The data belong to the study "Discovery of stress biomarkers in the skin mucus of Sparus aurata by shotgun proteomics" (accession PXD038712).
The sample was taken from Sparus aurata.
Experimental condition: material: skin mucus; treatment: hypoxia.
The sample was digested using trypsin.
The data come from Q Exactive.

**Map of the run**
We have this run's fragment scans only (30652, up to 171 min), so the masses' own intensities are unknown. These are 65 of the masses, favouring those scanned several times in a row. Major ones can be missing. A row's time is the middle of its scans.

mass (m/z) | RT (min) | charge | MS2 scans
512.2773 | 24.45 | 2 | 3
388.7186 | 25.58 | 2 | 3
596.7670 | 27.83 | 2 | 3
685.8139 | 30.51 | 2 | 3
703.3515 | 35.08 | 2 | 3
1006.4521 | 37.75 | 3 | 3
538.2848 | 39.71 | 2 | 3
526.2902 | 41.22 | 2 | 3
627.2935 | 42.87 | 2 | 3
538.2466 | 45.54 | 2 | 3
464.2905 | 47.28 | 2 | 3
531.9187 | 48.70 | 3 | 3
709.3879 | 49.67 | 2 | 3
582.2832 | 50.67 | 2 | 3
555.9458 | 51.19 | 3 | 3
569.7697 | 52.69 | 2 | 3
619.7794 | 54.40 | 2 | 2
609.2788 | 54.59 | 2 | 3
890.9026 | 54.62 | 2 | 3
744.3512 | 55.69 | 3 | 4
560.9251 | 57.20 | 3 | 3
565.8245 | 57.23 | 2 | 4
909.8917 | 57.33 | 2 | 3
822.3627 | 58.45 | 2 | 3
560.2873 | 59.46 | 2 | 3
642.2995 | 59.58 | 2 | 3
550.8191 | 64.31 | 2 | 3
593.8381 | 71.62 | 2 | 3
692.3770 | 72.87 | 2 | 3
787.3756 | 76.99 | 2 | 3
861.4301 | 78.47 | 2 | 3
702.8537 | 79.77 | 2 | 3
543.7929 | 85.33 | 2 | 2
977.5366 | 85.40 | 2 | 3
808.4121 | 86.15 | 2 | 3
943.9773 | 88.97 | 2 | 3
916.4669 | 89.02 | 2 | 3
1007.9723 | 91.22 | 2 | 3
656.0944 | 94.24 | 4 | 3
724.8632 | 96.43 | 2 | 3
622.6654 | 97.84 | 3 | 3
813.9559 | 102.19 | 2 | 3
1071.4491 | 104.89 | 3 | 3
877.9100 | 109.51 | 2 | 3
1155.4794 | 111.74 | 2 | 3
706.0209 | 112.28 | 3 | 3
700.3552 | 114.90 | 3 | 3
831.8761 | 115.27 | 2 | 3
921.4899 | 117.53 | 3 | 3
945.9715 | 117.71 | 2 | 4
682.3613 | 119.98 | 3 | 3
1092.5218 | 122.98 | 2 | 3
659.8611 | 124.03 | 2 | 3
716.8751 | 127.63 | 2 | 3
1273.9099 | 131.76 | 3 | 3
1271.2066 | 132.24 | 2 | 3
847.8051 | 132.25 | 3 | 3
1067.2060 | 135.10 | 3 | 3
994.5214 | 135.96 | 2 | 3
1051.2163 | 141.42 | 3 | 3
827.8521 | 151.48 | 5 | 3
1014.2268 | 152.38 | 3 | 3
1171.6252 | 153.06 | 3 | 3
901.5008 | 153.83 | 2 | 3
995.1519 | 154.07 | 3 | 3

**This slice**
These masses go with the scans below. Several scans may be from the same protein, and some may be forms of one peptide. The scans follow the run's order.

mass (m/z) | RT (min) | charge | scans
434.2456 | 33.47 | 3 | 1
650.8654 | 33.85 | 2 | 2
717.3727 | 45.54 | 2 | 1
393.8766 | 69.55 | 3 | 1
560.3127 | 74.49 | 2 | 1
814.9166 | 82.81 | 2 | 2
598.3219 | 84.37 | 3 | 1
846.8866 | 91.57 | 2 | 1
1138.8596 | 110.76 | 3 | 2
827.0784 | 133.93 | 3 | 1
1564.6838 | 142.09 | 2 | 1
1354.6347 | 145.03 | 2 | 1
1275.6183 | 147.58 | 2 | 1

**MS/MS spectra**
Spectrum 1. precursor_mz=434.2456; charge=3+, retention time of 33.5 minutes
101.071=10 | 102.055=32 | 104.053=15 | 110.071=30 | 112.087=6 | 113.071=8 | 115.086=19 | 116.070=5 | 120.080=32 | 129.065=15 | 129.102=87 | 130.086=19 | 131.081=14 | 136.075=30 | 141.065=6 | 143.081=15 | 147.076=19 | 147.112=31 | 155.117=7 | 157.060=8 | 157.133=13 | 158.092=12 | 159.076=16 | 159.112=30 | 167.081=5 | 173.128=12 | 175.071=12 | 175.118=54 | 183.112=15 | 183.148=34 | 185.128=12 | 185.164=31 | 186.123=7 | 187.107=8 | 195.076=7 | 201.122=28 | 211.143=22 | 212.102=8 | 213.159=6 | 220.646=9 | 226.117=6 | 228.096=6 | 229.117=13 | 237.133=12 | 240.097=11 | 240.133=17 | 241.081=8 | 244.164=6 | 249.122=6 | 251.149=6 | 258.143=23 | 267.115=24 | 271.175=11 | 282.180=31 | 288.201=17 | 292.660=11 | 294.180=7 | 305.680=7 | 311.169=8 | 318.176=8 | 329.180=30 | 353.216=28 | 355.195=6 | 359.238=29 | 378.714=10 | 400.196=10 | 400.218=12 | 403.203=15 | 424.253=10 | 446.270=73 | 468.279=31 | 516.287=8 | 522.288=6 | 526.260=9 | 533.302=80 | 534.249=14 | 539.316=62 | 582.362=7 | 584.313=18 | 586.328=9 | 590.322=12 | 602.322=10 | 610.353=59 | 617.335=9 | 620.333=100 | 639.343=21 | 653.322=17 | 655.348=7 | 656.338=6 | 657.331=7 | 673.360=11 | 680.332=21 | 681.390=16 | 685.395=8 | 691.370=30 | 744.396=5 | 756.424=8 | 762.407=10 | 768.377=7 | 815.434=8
Proposed peptide: KEPIAAASSSALR (confidence 0.99)
Explained peaks: 175.118 = y1; 288.201 = y2; 359.238 = y3; 446.270 = y4; 533.302 = y5; 620.333 = y6; 691.370 = y7; 762.407 = y8; 522.288 = y11 2+; 258.143 = b2; 355.195 = b3; 468.279 = b4; 539.316 = b5; 610.353 = b6; 305.680 = b6 2+; 681.390 = b7; 158.092 = y1-NH3; 271.175 = y2-NH3; 602.322 = y6-H2O; 673.360 = y7-H2O; 744.396 = y8-H2O; 815.434 = y9-H2O; 240.133 = b2-H2O; 582.362 = a6; 282.180 = internal-PIA; 353.216 = internal-PIAA; 424.253 = internal-PIAAA; 102.055 = immonium E; 112.087 = immonium R-NH3

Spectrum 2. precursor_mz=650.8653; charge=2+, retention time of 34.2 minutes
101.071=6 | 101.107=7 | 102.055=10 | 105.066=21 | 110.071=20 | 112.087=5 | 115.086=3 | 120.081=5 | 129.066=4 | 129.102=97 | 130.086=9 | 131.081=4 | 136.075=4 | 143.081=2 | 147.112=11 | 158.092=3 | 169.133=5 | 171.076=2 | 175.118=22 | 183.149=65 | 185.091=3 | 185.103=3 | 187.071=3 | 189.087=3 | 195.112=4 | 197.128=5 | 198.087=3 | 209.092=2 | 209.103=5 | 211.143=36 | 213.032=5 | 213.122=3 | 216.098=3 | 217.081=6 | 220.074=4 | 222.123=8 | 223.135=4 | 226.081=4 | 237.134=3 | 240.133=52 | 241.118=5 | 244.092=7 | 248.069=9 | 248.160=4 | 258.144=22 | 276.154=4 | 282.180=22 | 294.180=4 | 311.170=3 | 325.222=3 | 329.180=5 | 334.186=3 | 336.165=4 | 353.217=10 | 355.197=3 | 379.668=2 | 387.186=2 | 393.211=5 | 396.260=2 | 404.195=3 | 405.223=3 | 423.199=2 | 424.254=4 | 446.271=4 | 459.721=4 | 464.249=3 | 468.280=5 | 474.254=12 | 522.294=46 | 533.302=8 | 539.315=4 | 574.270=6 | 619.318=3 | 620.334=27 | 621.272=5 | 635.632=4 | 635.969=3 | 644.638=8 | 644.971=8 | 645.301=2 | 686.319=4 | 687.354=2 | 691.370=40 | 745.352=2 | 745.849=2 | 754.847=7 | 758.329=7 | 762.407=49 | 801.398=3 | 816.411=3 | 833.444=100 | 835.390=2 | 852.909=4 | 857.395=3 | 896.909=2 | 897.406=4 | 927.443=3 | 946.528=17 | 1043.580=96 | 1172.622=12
The same neutral mass as scan 1, at another charge. Shared peaks include scan 1's b5, y1, y4, y5, y6, y7, y8 and y11 2+.
Proposed peptide: KEPIAAASSSALR (confidence 0.99)
Explained peaks: 175.118 = y1; 446.271 = y4; 533.302 = y5; 620.334 = y6; 691.370 = y7; 762.407 = y8; 833.444 = y9; 946.528 = y10; 1043.580 = y11; 522.294 = y11 2+; 1172.622 = y12; 258.144 = b2; 355.197 = b3; 468.280 = b4; 539.315 = b5; 158.092 = y1-NH3; 816.411 = y9-NH3; 240.133 = b2-H2O; 241.118 = b2-NH3; 101.107 = a1; 115.086 = internal-AA-CO; 143.081 = internal-AA; 183.149 = internal-PI-CO; 211.143 = internal-PI; 282.180 = internal-PIA; 353.217 = internal-PIAA; 424.254 = internal-PIAAA; 102.055 = immonium E; 112.087 = immonium R-NH3

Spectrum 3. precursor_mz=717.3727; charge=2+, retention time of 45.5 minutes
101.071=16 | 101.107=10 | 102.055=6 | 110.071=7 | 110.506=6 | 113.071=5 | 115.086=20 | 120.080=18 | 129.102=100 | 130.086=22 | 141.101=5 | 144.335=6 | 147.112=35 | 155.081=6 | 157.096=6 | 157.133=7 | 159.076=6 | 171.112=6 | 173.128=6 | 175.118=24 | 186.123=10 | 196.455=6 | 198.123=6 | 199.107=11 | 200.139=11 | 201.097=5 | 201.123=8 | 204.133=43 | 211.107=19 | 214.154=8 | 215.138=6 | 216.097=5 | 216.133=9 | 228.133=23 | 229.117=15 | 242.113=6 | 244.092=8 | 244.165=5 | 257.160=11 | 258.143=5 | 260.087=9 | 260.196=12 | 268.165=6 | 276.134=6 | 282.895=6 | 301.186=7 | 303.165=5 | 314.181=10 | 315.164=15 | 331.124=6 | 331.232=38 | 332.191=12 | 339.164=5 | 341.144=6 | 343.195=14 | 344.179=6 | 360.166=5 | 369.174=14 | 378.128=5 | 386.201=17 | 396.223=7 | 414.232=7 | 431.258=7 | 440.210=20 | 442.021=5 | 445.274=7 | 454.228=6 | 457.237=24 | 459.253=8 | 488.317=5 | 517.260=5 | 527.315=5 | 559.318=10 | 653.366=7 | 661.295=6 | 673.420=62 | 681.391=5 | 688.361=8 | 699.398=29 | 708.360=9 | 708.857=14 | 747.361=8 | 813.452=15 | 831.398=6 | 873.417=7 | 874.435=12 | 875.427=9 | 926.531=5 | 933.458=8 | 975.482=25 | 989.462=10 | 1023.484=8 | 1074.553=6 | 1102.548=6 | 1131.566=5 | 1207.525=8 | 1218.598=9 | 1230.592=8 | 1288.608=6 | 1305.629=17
Proposed peptide: KSSGVTWENLQGK (confidence 0.99)
Explained peaks: 147.112 = y1; 204.133 = y2; 332.191 = y3; 445.274 = y4; 559.318 = y5; 688.361 = y6; 874.435 = y7; 975.482 = y8; 1074.553 = y9; 1131.566 = y10; 1218.598 = y11; 1305.629 = y12; 216.133 = b2; 303.165 = b3; 459.253 = b5; 875.427 = b8; 989.462 = b9; 1102.548 = b10; 1230.592 = b11; 129.102 = y1-H2O; 130.086 = y1-NH3; 186.123 = y2-H2O; 314.181 = y3-H2O; 315.164 = y3-NH3; 1288.608 = y12-NH3; 198.123 = b2-H2O; 199.107 = b2-NH3; 101.107 = a1; 431.258 = a5; 708.360 = precursor-H2O 2+; 708.857 = precursor-NH3 2+; 258.143 = internal-GVT; 101.071 = immonium Q; 102.055 = immonium E

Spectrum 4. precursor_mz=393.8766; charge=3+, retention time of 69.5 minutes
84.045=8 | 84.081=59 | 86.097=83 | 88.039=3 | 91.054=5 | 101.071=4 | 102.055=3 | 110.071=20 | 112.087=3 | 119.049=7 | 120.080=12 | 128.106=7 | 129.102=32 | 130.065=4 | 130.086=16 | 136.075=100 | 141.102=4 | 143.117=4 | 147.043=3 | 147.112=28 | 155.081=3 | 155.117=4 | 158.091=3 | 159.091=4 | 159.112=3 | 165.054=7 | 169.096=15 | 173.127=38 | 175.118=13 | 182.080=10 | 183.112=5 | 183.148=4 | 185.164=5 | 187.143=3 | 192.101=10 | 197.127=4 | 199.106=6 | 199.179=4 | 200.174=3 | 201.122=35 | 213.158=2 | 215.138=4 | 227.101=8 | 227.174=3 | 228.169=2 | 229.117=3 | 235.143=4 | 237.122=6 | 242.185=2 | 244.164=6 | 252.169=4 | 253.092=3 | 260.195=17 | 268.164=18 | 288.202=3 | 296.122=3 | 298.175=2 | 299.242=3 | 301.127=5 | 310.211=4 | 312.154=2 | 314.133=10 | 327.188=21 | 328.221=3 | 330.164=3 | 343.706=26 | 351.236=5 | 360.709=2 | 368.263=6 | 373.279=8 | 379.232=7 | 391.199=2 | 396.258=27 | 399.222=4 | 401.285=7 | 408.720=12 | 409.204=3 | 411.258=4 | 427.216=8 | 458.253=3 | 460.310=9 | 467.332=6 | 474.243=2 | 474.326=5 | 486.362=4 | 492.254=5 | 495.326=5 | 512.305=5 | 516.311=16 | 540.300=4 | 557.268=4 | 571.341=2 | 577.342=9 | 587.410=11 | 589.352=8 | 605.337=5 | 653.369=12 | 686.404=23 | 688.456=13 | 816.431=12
Proposed peptide: YTVYHDLIR (confidence 0.99)
Explained peaks: 175.118 = y1; 288.202 = y2; 401.285 = y3; 516.311 = y4; 653.369 = y5; 327.188 = y5 2+; 816.431 = y6; 408.720 = y6 2+; 458.253 = y7 2+; 158.091 = y1-NH3; 237.122 = a2; 86.097 = immonium L/I; 88.039 = immonium D; 110.071 = immonium H; 112.087 = immonium R-NH3; 136.075 = immonium Y
Likely co-fragmented peptide: KVPAVPESLLK (3+, m/z 394.25): 147.112 = y1; 228.169 = b2; 260.195 = y2; 373.279 = y3; 396.258 = b4; 460.310 = y4; 495.326 = b5; 589.352 = y5; 686.404 = y6

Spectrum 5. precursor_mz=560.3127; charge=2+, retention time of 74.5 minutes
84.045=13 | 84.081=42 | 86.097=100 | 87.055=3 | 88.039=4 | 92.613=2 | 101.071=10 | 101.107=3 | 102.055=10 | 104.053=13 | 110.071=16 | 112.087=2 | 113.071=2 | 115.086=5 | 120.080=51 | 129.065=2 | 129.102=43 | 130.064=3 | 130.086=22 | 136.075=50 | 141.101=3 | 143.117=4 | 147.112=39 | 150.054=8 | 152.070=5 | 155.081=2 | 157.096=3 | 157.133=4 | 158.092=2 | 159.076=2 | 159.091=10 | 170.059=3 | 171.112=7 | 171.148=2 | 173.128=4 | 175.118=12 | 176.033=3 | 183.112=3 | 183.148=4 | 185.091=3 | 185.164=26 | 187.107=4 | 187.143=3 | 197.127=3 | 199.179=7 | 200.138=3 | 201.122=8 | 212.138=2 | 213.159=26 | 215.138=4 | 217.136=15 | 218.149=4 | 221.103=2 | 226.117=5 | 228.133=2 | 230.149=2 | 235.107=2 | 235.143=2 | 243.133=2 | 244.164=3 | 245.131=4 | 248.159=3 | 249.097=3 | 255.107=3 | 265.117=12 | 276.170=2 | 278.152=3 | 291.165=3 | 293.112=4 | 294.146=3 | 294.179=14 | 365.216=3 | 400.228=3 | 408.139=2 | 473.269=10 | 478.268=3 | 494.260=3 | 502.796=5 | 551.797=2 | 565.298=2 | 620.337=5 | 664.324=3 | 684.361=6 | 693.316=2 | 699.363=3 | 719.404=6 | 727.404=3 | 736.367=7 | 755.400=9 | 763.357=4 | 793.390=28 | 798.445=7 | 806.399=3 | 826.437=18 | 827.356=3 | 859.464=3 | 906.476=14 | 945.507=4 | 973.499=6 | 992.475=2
Proposed peptide: DRLEGLAAFK (confidence 0.99)
Explained peaks: 147.112 = y1; 294.179 = y2; 365.216 = y3; 502.796 = y9 2+; 684.361 = b6; 755.400 = b7; 826.437 = b8; 973.499 = b9; 129.102 = y1-H2O; 130.086 = y1-NH3; 276.170 = y2-H2O; 255.107 = b2-NH3; 88.039 = a1; 727.404 = a7; 798.445 = a8; 945.507 = a9; 551.797 = precursor-NH3 2+; 84.045 = immonium E-H2O; 84.081 = immonium K-NH3; 86.097 = immonium L/I; 101.107 = immonium K; 102.055 = immonium E; 112.087 = immonium R-NH3; 120.080 = immonium F
Likely co-fragmented peptide: YEDM[+15.9949]ASLM[+15.9949]K (2+, m/z 560.24): 293.112 = b2; 294.146 = y2; 408.139 = b3; 494.260 = y4; 565.298 = y5; 827.356 = y7

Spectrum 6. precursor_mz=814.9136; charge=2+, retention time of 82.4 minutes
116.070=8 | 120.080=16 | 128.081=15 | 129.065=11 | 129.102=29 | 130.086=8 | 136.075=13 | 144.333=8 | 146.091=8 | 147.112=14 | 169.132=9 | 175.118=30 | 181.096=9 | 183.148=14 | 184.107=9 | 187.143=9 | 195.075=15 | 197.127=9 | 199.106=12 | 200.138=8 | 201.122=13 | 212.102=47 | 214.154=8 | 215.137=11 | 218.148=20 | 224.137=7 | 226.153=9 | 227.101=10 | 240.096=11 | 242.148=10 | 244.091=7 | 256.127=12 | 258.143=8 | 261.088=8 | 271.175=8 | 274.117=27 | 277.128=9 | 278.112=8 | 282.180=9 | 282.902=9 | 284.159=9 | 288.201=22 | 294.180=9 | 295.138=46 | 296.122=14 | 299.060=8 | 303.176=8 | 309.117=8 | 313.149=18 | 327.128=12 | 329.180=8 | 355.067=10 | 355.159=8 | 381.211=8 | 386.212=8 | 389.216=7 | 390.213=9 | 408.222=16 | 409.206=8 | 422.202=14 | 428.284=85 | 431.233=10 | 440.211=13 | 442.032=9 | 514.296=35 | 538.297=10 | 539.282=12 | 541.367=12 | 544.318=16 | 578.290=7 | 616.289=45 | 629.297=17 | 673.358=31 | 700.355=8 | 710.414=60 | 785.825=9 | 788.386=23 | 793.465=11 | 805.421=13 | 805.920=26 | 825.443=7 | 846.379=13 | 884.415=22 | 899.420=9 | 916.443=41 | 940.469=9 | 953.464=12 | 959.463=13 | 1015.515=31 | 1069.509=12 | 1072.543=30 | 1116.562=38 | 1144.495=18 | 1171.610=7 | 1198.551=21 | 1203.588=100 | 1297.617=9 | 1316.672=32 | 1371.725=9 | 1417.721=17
Proposed peptide: NPTLSTVQDELQQR (confidence 0.99)
Explained peaks: 175.118 = y1; 303.176 = y2; 431.233 = y3; 544.318 = y4; 673.358 = y5; 788.386 = y6; 916.443 = y7; 1015.515 = y8; 1116.562 = y9; 1203.588 = y10; 1316.672 = y11; 1417.721 = y12; 212.102 = b2; 313.149 = b3; 899.420 = y7-NH3; 700.355 = y12-H2O 2+; 195.075 = b2-NH3; 295.138 = b3-H2O; 296.122 = b3-NH3; 408.222 = b4-H2O; 409.206 = b4-NH3; 184.107 = a2; 329.180 = internal-TVQ

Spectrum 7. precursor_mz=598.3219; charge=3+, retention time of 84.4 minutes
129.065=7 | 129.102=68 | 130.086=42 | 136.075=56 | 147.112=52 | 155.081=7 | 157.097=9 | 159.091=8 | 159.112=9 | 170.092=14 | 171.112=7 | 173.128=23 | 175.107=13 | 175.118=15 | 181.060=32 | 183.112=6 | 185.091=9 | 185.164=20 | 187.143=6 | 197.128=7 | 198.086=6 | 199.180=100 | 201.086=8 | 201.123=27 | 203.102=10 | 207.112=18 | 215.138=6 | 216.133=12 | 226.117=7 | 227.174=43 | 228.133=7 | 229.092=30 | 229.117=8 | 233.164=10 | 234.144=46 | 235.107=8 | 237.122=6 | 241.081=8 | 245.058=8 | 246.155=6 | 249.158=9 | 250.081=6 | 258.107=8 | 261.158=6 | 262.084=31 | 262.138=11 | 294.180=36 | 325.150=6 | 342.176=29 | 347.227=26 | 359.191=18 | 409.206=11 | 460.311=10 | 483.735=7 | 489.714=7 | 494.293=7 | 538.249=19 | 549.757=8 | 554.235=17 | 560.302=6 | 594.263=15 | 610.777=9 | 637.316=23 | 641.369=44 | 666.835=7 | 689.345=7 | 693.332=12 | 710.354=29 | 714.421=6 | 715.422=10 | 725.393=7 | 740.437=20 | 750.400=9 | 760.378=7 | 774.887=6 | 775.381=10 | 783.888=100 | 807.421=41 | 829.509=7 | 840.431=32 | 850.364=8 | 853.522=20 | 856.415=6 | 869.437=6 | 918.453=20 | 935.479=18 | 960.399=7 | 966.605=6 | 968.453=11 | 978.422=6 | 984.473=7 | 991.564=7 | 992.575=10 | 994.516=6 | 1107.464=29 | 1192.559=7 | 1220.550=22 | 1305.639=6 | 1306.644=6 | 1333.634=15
Proposed peptide: ILFSSRDEQQEILSK (confidence 0.99)
Explained peaks: 147.112 = y1; 234.144 = y2; 347.227 = y3; 460.311 = y4; 666.835 = y11 2+; 710.354 = y12 2+; 783.888 = y13 2+; 840.431 = y14 2+; 227.174 = b2; 1333.634 = b11; 129.102 = y1-H2O; 130.086 = y1-NH3; 216.133 = y2-H2O; 774.887 = y13-H2O 2+; 775.381 = y13-NH3 2+; 199.180 = a2; 1305.639 = a11; 1306.644 = a11 iso1
Likely co-fragmented peptide: NM[+15.9949]QGLVEDFK (2+, m/z 598.78): 262.084 = b2; 294.180 = y2; 409.206 = y3; 538.249 = y4; 637.316 = y5; 750.400 = y6; 807.421 = y7; 935.479 = y8

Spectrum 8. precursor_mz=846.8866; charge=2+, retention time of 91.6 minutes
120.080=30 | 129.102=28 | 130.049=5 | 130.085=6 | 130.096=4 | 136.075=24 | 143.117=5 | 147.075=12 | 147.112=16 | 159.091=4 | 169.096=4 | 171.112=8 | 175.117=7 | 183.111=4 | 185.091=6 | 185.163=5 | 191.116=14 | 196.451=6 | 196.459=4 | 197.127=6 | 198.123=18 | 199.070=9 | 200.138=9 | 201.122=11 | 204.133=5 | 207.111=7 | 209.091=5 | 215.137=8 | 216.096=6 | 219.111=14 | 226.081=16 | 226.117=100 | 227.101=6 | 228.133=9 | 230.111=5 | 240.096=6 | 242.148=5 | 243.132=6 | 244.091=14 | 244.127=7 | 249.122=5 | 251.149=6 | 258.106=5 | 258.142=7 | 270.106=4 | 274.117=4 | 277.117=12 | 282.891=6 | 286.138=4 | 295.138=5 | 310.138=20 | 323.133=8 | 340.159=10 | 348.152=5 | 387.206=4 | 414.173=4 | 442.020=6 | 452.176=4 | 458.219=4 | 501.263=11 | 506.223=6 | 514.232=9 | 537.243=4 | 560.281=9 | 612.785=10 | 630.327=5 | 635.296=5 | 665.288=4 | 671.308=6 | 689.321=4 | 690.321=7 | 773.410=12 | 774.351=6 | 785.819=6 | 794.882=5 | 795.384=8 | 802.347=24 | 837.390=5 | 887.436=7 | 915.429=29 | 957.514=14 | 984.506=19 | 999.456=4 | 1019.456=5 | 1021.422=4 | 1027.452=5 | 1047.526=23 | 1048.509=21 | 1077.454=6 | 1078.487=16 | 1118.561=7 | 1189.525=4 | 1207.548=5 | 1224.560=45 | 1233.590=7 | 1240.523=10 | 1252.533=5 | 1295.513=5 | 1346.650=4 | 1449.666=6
Proposed peptide: ENPQPQYFEHIYQ (confidence 0.99)
Explained peaks: 147.075 = y1; 310.138 = y2; 560.281 = y4; 689.321 = y5; 999.456 = y7; 1224.560 = y9; 612.785 = y9 2+; 1449.666 = y11; 244.091 = b2; 130.049 = y1-NH3; 671.308 = y5-H2O; 1207.548 = y9-NH3; 226.081 = b2-H2O; 323.133 = b3-H2O; 452.176 = b4-NH3; 1252.533 = b10-H2O; 216.096 = a2; 340.159 = internal-NPQ; 414.173 = internal-FEH; 665.288 = internal-PQYFE; 802.347 = internal-PQYFEH; 120.080 = immonium F; 136.075 = immonium Y

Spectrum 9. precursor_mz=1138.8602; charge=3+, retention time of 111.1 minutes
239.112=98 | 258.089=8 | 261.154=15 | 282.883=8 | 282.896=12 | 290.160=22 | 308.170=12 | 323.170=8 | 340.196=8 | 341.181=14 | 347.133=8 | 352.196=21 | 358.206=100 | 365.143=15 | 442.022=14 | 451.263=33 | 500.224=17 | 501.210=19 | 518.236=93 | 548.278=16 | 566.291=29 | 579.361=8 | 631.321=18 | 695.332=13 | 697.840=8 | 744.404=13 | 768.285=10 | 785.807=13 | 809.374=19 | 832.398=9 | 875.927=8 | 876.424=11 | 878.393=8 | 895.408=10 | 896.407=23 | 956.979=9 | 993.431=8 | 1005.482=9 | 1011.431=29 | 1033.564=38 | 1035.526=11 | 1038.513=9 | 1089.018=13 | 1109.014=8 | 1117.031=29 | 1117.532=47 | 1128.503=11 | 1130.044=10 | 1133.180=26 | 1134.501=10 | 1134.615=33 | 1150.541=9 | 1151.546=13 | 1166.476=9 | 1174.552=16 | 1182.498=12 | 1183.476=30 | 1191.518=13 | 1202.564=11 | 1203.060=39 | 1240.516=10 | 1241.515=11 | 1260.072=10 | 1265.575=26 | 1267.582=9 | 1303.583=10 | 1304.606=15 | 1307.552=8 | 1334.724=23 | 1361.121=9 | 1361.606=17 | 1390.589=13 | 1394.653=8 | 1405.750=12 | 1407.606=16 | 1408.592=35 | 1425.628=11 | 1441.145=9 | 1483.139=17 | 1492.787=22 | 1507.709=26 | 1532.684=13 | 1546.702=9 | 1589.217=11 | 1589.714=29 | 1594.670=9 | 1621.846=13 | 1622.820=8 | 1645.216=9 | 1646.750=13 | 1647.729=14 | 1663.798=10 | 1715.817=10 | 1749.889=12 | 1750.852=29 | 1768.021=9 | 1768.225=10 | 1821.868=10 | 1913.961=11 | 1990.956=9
Proposed peptide: HTIVDENSN[+0.9840]GNGPAWASGVNKDDYQLIC[+57.0215]PNK (confidence 0.95)
Explained peaks: 261.154 = y2; 358.206 = y3; 518.236 = y4; 631.321 = y5; 744.404 = y6; 1035.526 = y8; 1150.541 = y9; 1265.575 = y10; 1507.709 = y12; 1663.798 = y14; 832.398 = y14 2+; 875.927 = y15 2+; 1821.868 = y16; 1117.031 = y20 2+; 1202.564 = y22 2+; 1260.072 = y23 2+; 1303.583 = y24 2+; 239.112 = b2; 352.196 = b3; 451.263 = b4; 566.291 = b5; 695.332 = b6; 809.374 = b7; 896.407 = b8; 1011.431 = b9; 1182.498 = b11; 1407.606 = b14; 340.196 = y3-H2O; 341.181 = y3-NH3; 500.224 = y4-H2O; 501.210 = y4-NH3; 548.278 = b5-H2O; 878.393 = b8-H2O; 1390.589 = b14-NH3; 1133.180 = precursor-NH3 3+; 258.089 = internal-C[+57.0215]P; 876.424 = y15 2+ iso1; 1117.532 = y20 2+ iso1

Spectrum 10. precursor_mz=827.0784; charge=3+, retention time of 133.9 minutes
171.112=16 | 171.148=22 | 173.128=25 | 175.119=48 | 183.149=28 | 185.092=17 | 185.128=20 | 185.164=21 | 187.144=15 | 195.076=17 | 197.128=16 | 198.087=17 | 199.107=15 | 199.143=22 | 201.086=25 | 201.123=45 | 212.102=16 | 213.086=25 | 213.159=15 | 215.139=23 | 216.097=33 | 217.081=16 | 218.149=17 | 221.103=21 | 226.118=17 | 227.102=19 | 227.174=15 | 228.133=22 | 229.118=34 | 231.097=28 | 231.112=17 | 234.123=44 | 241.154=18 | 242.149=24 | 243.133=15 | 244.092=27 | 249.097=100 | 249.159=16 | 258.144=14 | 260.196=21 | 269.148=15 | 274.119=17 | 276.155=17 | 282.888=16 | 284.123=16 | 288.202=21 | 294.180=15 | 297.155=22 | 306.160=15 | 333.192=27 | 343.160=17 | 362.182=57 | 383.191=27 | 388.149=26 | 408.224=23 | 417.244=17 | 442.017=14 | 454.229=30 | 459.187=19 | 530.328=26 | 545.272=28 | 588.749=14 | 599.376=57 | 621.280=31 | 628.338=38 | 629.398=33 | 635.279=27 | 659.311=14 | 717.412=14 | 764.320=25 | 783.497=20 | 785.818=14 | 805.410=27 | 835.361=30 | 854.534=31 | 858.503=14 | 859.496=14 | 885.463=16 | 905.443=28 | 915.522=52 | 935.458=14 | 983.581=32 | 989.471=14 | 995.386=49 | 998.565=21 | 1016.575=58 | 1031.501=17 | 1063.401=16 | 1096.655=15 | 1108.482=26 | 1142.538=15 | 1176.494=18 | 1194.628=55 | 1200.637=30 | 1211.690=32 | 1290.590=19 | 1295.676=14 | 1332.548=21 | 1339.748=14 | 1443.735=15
Proposed peptide: NFYNEHEELSSLTGTQVLELR (confidence 0.99)
Explained peaks: 175.119 = y1; 288.202 = y2; 417.244 = y3; 530.328 = y4; 629.398 = y5; 858.503 = y7; 915.522 = y8; 1016.575 = y9; 1063.401 = b8; 1176.494 = b9; 588.749 = b9 2+; 998.565 = y9-H2O; 1332.548 = b11-H2O; 234.123 = a2

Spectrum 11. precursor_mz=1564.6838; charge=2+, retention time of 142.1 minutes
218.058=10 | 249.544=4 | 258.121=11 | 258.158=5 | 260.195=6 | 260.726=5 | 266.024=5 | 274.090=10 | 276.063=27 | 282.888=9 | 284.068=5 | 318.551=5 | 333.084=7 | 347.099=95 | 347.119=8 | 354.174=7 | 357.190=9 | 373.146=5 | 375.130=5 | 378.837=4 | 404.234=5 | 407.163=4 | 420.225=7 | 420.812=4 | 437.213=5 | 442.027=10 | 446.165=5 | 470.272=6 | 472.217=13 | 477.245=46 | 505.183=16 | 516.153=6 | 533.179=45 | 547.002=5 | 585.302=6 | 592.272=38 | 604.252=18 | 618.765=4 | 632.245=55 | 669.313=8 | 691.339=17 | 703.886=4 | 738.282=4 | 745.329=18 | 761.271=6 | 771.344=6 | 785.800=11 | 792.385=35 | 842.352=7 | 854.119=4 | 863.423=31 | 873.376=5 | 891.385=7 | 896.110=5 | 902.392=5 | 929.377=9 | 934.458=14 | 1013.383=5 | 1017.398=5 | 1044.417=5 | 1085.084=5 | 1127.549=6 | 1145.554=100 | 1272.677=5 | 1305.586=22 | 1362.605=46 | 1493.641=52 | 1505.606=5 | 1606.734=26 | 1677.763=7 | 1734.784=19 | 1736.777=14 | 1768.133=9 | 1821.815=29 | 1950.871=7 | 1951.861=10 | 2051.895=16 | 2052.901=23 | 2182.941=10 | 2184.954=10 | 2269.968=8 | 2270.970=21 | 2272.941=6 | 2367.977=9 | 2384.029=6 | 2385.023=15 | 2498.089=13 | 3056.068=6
Proposed peptide: C[+57.0215]DAWVINSMTESGAIMGC[+57.0215]PNAATVDGC[+57.0215]LK (confidence 0.99)
Explained peaks: 260.195 = y2; 420.225 = y3; 477.245 = y4; 592.272 = y5; 691.339 = y6; 792.385 = y7; 863.423 = y8; 934.458 = y9; 1145.554 = y11; 1305.586 = y12; 1362.605 = y13; 1493.641 = y14; 1606.734 = y15; 1677.763 = y16; 1734.784 = y17; 1821.815 = y18; 1950.871 = y19; 2051.895 = y20; 2182.941 = y21; 2269.968 = y22; 2384.029 = y23; 276.063 = b2; 347.099 = b3; 533.179 = b4; 632.245 = b5; 745.329 = b6; 1127.549 = y11-H2O; 842.352 = b7-NH3; 929.377 = b8-NH3; 1505.606 = b14-NH3; 505.183 = a4; 604.252 = a5; 218.058 = internal-GC[+57.0215]; 258.121 = internal-AW; 333.084 = internal-DGC[+57.0215]; 354.174 = internal-PNAA; 357.190 = internal-AWV; 373.146 = internal-DAW; 446.165 = internal-DGC[+57.0215]L; 470.272 = internal-AWVI; 472.217 = internal-DAWV; 1951.861 = y19 iso1; 2052.901 = y20 iso1; 2270.970 = y22 iso1; 2385.023 = y23 iso1

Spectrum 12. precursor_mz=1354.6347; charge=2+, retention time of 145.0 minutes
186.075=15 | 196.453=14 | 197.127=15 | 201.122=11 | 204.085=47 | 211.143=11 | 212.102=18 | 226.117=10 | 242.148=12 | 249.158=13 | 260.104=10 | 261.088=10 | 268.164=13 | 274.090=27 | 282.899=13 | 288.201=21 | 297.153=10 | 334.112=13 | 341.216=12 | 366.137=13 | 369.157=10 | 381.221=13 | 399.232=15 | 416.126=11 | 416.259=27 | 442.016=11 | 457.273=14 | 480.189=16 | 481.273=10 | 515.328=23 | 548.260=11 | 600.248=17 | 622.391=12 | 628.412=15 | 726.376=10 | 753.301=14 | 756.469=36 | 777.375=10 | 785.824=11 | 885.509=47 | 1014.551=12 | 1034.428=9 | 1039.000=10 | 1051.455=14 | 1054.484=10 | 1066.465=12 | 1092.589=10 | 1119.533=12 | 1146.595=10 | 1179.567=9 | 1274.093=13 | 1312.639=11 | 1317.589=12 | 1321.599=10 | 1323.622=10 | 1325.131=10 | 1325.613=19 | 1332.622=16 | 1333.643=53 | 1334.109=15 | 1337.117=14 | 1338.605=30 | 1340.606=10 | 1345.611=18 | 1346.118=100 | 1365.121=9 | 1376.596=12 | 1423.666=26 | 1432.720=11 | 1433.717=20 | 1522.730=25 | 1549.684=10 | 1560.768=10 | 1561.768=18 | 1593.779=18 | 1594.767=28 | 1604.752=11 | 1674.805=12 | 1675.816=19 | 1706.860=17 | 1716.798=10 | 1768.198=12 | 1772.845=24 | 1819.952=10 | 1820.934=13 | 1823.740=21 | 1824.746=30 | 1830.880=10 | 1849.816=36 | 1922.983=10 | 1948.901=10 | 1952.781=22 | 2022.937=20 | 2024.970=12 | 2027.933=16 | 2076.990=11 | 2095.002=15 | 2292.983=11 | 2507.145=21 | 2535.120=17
Proposed peptide: unknown

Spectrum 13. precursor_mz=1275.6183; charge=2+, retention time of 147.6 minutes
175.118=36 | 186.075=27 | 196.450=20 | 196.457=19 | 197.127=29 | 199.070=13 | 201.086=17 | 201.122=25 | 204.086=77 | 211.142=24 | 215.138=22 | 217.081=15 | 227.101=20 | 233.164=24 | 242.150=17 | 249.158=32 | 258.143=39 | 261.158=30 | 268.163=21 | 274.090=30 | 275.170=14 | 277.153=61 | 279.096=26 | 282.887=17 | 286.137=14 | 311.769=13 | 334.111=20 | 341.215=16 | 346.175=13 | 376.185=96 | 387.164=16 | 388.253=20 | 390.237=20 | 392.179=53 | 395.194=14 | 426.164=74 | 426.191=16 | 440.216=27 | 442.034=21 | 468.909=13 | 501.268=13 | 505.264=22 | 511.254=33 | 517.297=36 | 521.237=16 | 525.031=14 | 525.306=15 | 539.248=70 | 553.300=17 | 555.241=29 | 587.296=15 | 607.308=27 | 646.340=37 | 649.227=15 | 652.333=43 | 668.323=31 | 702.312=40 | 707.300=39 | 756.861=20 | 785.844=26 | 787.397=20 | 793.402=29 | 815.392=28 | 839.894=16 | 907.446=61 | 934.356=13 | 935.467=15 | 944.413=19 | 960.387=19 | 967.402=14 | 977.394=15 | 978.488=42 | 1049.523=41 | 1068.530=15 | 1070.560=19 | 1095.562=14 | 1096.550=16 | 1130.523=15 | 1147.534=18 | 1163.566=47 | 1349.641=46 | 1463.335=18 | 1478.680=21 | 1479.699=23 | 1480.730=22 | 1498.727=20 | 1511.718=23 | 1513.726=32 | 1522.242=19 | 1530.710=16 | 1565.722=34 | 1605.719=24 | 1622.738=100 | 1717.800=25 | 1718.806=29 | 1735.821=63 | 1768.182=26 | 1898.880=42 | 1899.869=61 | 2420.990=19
Proposed peptide: IFDYLYLGSEWNAANFEELQK (confidence 0.99)
Explained peaks: 275.170 = y2; 388.253 = y3; 517.297 = y4; 646.340 = y5; 793.402 = y6; 907.446 = y7; 978.488 = y8; 1049.523 = y9; 1163.566 = y10; 1349.641 = y11; 1478.680 = y12; 1565.722 = y13; 1622.738 = y14; 1735.821 = y15; 1898.880 = y16; 261.158 = b2; 376.185 = b3; 539.248 = b4; 652.333 = b5; 815.392 = b6; 258.143 = y2-NH3; 1605.719 = y14-NH3; 1717.800 = y15-H2O; 1718.806 = y15-NH3; 521.237 = b4-H2O; 233.164 = a2; 511.254 = a4; 787.397 = a6; 390.237 = internal-LYL; 392.179 = internal-DYL; 426.164 = internal-FDY; 440.216 = internal-YLY; 553.300 = internal-YLYL; 555.241 = internal-DYLY; 1899.869 = y16 iso1

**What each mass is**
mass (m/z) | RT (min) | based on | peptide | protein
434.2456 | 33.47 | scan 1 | KEPIAAASSSALR | Serotransferrin (F2YLA1)
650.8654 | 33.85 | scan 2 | KEPIAAASSSALR | Serotransferrin (F2YLA1)
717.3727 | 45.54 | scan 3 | KSSGVTWENLQGK | Serotransferrin (F2YLA1)
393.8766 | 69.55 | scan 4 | YTVYHDLIR | GAK
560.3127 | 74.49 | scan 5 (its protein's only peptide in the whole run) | DRLEGLAAFK | AUH (rests on one peptide)
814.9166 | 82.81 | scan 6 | NPTLSTVQDELQQR | SSH3
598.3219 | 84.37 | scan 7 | ILFSSRDEQQEILSK | GAK
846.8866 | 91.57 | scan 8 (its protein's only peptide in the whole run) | ENPQPQYFEHIYQ | NATD1 (rests on one peptide)
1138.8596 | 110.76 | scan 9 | HTIVDENSN[+0.9840]GNGPAWASGVNKDDYQLIC[+57.0215]PNK | Serotransferrin (F2YLA1)
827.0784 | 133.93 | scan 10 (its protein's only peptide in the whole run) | NFYNEHEELSSLTGTQVLELR | DDX42 (rests on one peptide)
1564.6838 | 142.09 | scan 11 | C[+57.0215]DAWVINSMTESGAIMGC[+57.0215]PNAATVDGC[+57.0215]LK | Serotransferrin (F2YLA1)
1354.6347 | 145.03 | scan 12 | no label | -
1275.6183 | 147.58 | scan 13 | IFDYLYLGSEWNAANFEELQK | SSH3

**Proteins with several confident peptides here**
- Scans 1, 2, 3, 9 and 11: 4 peptides of Serotransferrin (Tf, F2YLA1). These scans cover residues 329-341, 353-381, 437-449 and 543-573 of its 691 residues.
- Scans 4 and 7: 2 peptides of Cyclin-G-associated kinase (GAK, A0A671WF67). These scans cover residues 284-292 and 773-787 of its 1307 residues.
- Scans 6 and 13: 2 peptides of protein-serine/threonine phosphatase (SSH3, A0A671WYH6). These scans cover residues 9-22 and 302-322 of its 521 residues.